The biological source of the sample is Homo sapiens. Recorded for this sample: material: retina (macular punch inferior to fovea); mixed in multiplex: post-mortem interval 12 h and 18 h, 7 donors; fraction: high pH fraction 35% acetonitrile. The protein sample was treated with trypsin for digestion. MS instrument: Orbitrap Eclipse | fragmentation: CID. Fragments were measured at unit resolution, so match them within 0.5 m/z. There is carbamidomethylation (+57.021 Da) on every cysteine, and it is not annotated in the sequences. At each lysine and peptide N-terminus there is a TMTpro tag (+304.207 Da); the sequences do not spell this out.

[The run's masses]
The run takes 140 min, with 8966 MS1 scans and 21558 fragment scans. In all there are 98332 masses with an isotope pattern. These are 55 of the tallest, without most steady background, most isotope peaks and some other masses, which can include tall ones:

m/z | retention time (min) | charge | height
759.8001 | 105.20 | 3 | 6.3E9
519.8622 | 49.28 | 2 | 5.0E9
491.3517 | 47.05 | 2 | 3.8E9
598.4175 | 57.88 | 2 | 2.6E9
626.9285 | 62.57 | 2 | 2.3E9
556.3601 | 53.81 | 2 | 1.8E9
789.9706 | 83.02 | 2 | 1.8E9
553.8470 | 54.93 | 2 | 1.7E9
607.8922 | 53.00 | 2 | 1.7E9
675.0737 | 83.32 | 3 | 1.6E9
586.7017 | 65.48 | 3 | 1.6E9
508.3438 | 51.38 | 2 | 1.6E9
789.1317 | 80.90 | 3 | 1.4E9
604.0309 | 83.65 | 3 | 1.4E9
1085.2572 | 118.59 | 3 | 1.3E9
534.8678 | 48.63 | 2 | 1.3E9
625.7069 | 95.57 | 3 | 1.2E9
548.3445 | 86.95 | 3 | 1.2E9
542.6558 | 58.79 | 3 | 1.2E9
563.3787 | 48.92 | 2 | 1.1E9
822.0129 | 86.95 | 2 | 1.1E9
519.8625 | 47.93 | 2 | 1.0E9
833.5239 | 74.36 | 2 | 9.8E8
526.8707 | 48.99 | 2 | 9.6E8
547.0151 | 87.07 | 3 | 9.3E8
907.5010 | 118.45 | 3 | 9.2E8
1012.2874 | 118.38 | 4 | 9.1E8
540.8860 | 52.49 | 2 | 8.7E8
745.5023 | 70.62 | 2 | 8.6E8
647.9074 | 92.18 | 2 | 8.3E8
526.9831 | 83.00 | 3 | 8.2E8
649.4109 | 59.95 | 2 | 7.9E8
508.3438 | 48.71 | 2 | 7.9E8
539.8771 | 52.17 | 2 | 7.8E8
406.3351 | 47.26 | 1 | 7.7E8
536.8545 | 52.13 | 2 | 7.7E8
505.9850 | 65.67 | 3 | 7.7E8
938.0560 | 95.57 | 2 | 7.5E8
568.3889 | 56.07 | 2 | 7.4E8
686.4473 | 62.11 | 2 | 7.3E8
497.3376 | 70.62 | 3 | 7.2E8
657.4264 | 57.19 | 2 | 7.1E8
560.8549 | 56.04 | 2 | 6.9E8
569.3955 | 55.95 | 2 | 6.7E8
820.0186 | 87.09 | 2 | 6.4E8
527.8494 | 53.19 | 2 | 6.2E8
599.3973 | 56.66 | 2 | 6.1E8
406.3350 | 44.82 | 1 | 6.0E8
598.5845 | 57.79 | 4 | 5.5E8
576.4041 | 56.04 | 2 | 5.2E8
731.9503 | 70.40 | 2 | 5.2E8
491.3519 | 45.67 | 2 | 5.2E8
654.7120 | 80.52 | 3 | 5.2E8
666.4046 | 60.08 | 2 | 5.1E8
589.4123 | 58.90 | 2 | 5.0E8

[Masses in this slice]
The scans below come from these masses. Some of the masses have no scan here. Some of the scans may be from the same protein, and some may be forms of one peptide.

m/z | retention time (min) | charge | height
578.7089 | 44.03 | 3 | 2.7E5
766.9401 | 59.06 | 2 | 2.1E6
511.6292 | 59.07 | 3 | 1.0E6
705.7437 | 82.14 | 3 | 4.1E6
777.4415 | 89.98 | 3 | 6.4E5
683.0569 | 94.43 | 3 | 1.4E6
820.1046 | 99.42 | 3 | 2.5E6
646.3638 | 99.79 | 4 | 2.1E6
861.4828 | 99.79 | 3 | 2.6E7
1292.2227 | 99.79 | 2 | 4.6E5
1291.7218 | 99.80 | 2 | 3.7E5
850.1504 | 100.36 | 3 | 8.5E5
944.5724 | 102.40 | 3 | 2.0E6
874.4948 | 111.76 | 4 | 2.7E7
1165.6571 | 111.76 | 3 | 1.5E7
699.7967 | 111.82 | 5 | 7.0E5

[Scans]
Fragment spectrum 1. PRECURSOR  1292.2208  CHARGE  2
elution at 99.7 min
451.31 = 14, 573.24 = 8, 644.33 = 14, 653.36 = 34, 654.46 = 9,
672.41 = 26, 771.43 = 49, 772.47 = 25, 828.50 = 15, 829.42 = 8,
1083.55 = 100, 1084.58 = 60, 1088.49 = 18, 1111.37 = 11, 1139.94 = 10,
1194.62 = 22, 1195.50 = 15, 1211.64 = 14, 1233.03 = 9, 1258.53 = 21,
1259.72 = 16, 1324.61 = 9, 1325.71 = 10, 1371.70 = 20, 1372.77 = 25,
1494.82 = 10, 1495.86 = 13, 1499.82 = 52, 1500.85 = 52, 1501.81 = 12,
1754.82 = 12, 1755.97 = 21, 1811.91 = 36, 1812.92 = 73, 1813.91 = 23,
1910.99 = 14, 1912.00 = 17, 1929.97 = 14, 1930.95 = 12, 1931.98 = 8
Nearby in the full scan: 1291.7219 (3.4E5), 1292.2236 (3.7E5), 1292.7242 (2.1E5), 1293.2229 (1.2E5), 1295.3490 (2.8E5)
Proposed peptide: GPNVVGPYGLLQPFADAMK at M+1 (prob. 99%)
Fragment annotation:
451.31 y1+
573.24 b3+
644.33 a4+
653.36 y3+
654.46 y3+ iso1
672.41 b4+
771.43 b5+
772.47 b5+ iso1
828.50 b6+
1083.55 y7+
1084.58 y7+ iso1
1088.49 b8+
1111.37 y18++
1194.62 y8-NH3+
1195.50 y8-NH3+ iso1
1211.64 y8+
1258.53 b10+
1259.72 b10+ iso1
1324.61 y9+
1371.70 b11+
1494.82 y11+
1499.82 b12+
1500.85 b12+ iso1
1754.82 y13+
1811.91 y14+
1910.99 y15+
1912.00 b16-H2O+
1929.97 b16+
1930.95 b16+ iso1

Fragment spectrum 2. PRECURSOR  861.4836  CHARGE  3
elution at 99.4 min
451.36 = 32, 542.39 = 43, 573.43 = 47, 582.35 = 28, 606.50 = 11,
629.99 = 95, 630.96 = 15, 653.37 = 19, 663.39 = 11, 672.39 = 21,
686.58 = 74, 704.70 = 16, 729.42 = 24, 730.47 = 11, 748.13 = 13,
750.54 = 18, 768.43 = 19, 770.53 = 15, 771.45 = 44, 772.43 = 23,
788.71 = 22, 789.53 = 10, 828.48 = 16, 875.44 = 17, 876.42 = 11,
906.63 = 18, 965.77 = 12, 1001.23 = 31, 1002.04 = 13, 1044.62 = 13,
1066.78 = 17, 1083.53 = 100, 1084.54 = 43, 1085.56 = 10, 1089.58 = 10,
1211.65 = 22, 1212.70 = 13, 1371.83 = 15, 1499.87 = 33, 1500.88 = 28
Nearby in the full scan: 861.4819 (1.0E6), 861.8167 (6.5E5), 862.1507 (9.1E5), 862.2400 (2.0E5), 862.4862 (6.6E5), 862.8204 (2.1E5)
Proposed peptide: GPNVVGPYGLLQPFADAMK (prob. 99%)
Fragment annotation:
451.36 y1+
542.39 y7++
573.43 b9++
582.35 y2+
606.50 y8++
629.99 b10++
653.37 y3+
672.39 b4+
686.58 b11++
748.13 y11++
750.54 b12++
768.43 y4+
771.45 b5+
772.43 b5+ iso1
828.48 b6+
906.63 y14++
965.77 b16++
1001.23 b17++
1066.78 b18++
1083.53 y7+
1084.54 y7+ iso1
1211.65 y8+
1212.70 y8+ iso1
1371.83 b11+
1499.87 b12+
1500.88 b12+ iso1

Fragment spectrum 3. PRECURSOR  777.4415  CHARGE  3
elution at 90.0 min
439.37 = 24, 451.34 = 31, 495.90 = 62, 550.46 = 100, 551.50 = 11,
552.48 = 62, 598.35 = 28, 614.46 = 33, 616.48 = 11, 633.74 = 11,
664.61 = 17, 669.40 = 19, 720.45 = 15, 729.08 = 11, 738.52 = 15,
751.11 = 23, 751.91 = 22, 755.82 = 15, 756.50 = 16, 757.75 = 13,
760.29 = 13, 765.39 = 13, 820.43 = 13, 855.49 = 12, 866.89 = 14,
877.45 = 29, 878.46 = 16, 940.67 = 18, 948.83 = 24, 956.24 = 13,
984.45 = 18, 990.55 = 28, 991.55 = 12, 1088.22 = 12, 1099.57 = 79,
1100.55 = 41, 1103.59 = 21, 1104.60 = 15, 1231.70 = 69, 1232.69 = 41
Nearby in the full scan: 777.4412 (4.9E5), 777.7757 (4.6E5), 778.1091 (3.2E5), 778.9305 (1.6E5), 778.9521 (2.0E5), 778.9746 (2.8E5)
Proposed peptide: VVGPYGLLQPFADAM[Oxidation]K (prob. 99%)
Fragment annotation:
439.37 b6++
451.34 y1+
495.90 b7++
550.46 y7++
552.48 b8++
598.35 y2+
614.46 y8++
616.48 b9++
669.40 y3+
738.52 b11++
755.82 y11++
820.43 b5+
855.49 y5+
866.89 b14++
877.45 b6+
878.46 b6+ iso1
940.67 b15++
984.45 y6-H2O+
990.55 b7+
991.55 b7+ iso1
1099.57 y7+
1100.55 y7+ iso1
1103.59 b8+
1104.60 b8+ iso1
1231.70 b9+
1232.69 b9+ iso1

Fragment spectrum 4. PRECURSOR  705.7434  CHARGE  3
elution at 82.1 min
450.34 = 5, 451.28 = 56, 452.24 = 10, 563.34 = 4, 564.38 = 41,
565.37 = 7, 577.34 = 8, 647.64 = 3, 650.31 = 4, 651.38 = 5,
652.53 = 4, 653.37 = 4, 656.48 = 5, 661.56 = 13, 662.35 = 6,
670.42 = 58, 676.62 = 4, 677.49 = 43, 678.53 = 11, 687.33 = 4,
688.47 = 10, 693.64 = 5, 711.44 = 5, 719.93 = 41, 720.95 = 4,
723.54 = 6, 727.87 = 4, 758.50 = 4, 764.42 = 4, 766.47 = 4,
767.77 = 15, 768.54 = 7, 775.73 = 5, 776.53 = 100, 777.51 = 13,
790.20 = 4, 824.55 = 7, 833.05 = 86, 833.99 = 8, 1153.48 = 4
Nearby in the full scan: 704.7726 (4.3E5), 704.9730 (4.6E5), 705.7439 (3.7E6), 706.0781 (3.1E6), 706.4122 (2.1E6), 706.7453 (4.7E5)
Proposed peptide: LMTSSTNNWVLIK (prob. 99%)
Fragment annotation:
451.28 y1+
452.24 y1+ iso1
564.38 y2+
565.37 y2+ iso1
577.34 b8++
650.31 b3+
661.56 b9-H2O++
670.42 b9++
677.49 y3+
678.53 y3+ iso1
719.93 b10++
758.50 y4-H2O+
767.77 b11-H2O++ or b11-NH3++
776.53 y4+
777.51 y4+ iso1
833.05 b12++
1153.48 b8+

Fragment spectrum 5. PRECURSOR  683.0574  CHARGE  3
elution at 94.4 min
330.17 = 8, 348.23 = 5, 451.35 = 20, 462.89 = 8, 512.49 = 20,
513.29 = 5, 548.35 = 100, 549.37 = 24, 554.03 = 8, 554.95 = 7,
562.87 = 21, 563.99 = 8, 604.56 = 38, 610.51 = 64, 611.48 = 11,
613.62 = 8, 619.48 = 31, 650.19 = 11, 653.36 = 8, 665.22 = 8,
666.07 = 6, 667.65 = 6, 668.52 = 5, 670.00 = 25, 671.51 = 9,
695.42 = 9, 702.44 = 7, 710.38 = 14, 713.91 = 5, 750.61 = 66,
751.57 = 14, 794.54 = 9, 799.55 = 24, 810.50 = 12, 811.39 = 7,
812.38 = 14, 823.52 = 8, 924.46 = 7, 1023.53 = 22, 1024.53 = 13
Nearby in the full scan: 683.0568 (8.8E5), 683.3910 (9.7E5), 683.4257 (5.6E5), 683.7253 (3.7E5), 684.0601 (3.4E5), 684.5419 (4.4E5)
Proposed peptide: MGFGNLVTLDFPK (prob. 99%)
Fragment annotation:
348.23 y3++
451.35 y1+
462.89 b6++
512.49 b7++
548.35 y2+
549.37 y2+ iso1
610.51 b9-H2O++
619.48 b9++
695.42 y3+
750.61 b11++
810.50 y4+
811.39 b5+
924.46 b6+
1023.53 b7+

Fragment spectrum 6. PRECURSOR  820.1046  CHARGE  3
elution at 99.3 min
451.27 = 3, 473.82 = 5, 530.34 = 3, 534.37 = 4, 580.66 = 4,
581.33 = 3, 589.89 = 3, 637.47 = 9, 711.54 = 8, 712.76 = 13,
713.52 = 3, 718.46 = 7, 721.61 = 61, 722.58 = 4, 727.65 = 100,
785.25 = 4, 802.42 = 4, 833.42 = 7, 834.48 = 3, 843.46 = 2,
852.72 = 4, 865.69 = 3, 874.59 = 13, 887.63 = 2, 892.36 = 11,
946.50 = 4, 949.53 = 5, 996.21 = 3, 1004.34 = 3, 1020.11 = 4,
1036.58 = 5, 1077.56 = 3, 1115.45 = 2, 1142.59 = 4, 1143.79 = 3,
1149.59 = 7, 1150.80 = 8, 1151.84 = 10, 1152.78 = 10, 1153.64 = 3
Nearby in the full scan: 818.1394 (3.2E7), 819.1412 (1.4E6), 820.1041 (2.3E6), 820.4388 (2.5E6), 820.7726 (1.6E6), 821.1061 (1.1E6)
Proposed peptide: DLANDIMTLMSHTKPY (prob. 99%)
Fragment annotation:
589.89 b8++
637.47 b9-H2O++
711.54 y3+
718.46 b4+
721.61 b14-H2O+++
727.65 b14+++
833.42 b5+
834.48 b5+ iso1
874.59 b13++
946.50 b6+
949.53 y5+
1020.11 y15++
1036.58 y6+
1077.56 b7+
1149.59 y7-H2O+

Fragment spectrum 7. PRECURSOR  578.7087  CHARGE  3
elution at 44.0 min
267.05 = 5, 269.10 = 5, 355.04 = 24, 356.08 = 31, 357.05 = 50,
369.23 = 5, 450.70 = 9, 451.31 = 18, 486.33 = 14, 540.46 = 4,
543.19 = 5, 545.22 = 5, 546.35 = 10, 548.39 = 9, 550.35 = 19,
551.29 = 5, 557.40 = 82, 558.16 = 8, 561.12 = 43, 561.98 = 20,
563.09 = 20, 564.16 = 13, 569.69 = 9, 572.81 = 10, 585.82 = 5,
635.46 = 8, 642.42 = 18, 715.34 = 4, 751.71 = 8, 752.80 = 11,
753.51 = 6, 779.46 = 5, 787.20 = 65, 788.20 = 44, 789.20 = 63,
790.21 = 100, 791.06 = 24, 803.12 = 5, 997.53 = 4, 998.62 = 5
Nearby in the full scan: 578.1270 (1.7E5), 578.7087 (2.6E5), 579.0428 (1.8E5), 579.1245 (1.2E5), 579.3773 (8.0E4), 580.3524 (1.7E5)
Proposed peptide: KYAQAIK (prob. 85%)
Fragment annotation:
369.23 b1++
450.70 b2++
451.31 y1+
486.33 b3++
546.35 y2-H2O+
550.35 b4++
572.81 parent-H2O+++
585.82 b5++
635.46 y3+
642.42 b6++
997.53 y6+

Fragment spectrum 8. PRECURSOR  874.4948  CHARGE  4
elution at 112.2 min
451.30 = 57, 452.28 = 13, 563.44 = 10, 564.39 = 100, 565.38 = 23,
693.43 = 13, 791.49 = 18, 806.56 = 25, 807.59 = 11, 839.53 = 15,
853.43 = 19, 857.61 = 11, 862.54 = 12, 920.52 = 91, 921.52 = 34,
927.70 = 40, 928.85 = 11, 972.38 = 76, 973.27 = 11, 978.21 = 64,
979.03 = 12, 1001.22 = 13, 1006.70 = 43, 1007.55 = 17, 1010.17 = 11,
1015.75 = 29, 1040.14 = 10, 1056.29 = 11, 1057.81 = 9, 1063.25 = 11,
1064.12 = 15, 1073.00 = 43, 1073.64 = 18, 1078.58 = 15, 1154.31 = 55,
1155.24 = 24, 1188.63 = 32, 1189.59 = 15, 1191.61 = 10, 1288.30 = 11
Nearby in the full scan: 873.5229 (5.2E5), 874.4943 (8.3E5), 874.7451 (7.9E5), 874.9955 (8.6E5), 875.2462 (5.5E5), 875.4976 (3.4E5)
Proposed peptide: ISTSLNPGNPVNNQIFLQEYVANLLK (prob. 90%)
Fragment annotation:
451.30 y1+
452.28 y1+ iso1
564.39 y2+
565.38 y2+ iso1
693.43 b4+
791.49 y4+
806.56 b5+
807.59 b5+ iso1
862.54 y5+
920.52 b6+
921.52 b6+ iso1
927.70 b15++
1001.22 b16++
1056.29 y15++
1057.81 b17++
1154.31 y17++
1188.63 b9+
1189.59 b9+ iso1
1288.30 y20++

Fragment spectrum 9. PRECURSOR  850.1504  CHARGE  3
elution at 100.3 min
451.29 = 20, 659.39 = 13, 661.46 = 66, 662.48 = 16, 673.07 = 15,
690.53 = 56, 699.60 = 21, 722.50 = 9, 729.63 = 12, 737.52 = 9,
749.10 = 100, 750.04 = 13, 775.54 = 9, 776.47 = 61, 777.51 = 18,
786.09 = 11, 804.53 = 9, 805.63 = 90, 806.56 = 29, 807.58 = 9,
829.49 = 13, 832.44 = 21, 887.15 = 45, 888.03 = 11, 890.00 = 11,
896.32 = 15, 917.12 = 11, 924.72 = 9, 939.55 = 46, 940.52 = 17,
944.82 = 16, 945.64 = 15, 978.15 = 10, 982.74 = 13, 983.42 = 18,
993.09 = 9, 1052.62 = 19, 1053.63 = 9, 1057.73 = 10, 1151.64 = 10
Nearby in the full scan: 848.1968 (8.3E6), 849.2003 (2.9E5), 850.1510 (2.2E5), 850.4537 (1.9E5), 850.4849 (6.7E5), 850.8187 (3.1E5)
Proposed peptide: GLLAFGTSCSVVLYDPLK (prob. 99%)
Fragment annotation:
451.29 y1+
659.39 b4+
661.46 y3+
662.48 y3+ iso1
690.53 b11-H2O++
699.60 b11++
749.10 b12++
776.47 y4+
777.51 y4+ iso1
805.63 b13++
887.15 b14++
939.55 y5+
940.52 y5+ iso1
993.09 b16++
1052.62 y6+
1053.63 y6+ iso1
1151.64 y7+

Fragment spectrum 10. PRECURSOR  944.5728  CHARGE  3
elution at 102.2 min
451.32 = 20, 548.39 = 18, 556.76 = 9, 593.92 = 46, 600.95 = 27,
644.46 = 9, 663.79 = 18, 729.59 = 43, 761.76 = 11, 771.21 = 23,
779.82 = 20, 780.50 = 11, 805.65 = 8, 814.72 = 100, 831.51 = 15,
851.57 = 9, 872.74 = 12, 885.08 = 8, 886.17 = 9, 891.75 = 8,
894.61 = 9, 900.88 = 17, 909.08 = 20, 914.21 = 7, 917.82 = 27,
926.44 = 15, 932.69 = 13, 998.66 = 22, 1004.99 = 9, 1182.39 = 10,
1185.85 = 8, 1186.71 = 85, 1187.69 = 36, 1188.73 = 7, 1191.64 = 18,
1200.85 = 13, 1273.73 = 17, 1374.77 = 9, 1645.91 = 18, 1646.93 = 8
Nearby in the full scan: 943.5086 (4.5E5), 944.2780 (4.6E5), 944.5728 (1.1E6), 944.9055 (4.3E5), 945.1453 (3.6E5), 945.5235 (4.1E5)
Proposed peptide: LIASSPTLISGITSPPLLDSIK (prob. 90%)
Fragment annotation:
451.32 y1+
593.92 y8++
600.95 b9++
644.46 b10++
663.79 b11-H2O++
729.59 b12++
771.21 b13-H2O++
779.82 b13++
814.72 b14-H2O++
1182.39 b21-H2O++
1186.71 y8+
1187.69 y8+ iso1
1191.64 b21++
1200.85 b9+
1273.73 y9+
1374.77 y10+
1645.91 b14+
1646.93 b14+ iso1

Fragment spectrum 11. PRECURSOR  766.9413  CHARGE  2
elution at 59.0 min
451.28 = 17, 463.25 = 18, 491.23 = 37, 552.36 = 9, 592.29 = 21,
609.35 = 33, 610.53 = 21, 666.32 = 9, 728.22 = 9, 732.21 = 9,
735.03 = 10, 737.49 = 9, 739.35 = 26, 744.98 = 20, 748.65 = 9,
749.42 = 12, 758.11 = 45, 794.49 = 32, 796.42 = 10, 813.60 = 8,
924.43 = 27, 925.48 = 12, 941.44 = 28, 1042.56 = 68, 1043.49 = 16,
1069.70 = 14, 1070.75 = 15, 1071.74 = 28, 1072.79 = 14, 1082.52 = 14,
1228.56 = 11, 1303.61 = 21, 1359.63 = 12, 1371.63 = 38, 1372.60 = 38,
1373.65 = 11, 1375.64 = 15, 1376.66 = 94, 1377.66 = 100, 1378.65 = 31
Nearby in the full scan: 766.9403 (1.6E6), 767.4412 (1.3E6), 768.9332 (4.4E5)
Proposed peptide: WTFGQGTK (prob. 99%)
Fragment annotation:
451.28 y1+
463.25 a1+
491.23 b1+
552.36 y2+
592.29 b2+
609.35 y3+
737.49 y4+
739.35 b3+
758.11 parent-H2O++
794.49 y5+
796.42 b4+
924.43 b5+
925.48 b5+ iso1
941.44 y6+
1042.56 y7+
1043.49 y7+ iso1
1082.52 b7+

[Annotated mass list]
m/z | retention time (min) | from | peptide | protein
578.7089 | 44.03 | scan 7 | KYAQAIK | -
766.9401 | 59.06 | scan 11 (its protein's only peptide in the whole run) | WTFGQGTK | IGKJ1 (rests on one peptide)
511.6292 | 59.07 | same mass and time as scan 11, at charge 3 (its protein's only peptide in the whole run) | WTFGQGTK | IGKJ1 (rests on one peptide)
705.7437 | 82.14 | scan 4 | LMTSSTNNWVLIK | AP3D1
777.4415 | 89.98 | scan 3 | VVGPYGLLQPFADAM[Oxidation]K | MT-ND1
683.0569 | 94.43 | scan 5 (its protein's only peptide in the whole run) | MGFGNLVTLDFPK | TAOK3 (rests on one peptide)
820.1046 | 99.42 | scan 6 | DLANDIMTLMSHTKPY | AP3D1
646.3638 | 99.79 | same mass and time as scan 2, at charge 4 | GPNVVGPYGLLQPFADAMK | MT-ND1
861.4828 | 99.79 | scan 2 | GPNVVGPYGLLQPFADAMK | MT-ND1
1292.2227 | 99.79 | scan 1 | GPNVVGPYGLLQPFADAMK at M+1 | MT-ND1
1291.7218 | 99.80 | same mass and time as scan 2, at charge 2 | GPNVVGPYGLLQPFADAMK | MT-ND1
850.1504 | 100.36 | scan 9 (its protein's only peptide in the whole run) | GLLAFGTSCSVVLYDPLK | ELP2 (rests on one peptide)
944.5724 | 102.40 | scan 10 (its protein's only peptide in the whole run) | LIASSPTLISGITSPPLLDSIK | ZNF362 (rests on one peptide)
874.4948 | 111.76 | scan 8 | ISTSLNPGNPVNNQIFLQEYVANLLK | XPO1
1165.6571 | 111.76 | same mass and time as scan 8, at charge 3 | ISTSLNPGNPVNNQIFLQEYVANLLK | XPO1
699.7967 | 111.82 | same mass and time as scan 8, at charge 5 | ISTSLNPGNPVNNQIFLQEYVANLLK | XPO1

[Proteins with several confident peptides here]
- Scans 1, 2 and 3: 2 peptides of NADH-ubiquinone oxidoreductase chain 1 (MT-ND1, P03886). These scans cover residues 36-54 of its 318 residues.
- Scans 4 and 6: 2 peptides of AP-3 complex subunit delta-1 (AP3D1, O14617). These scans cover residues 146-161 and 228-240 of its 1153 residues.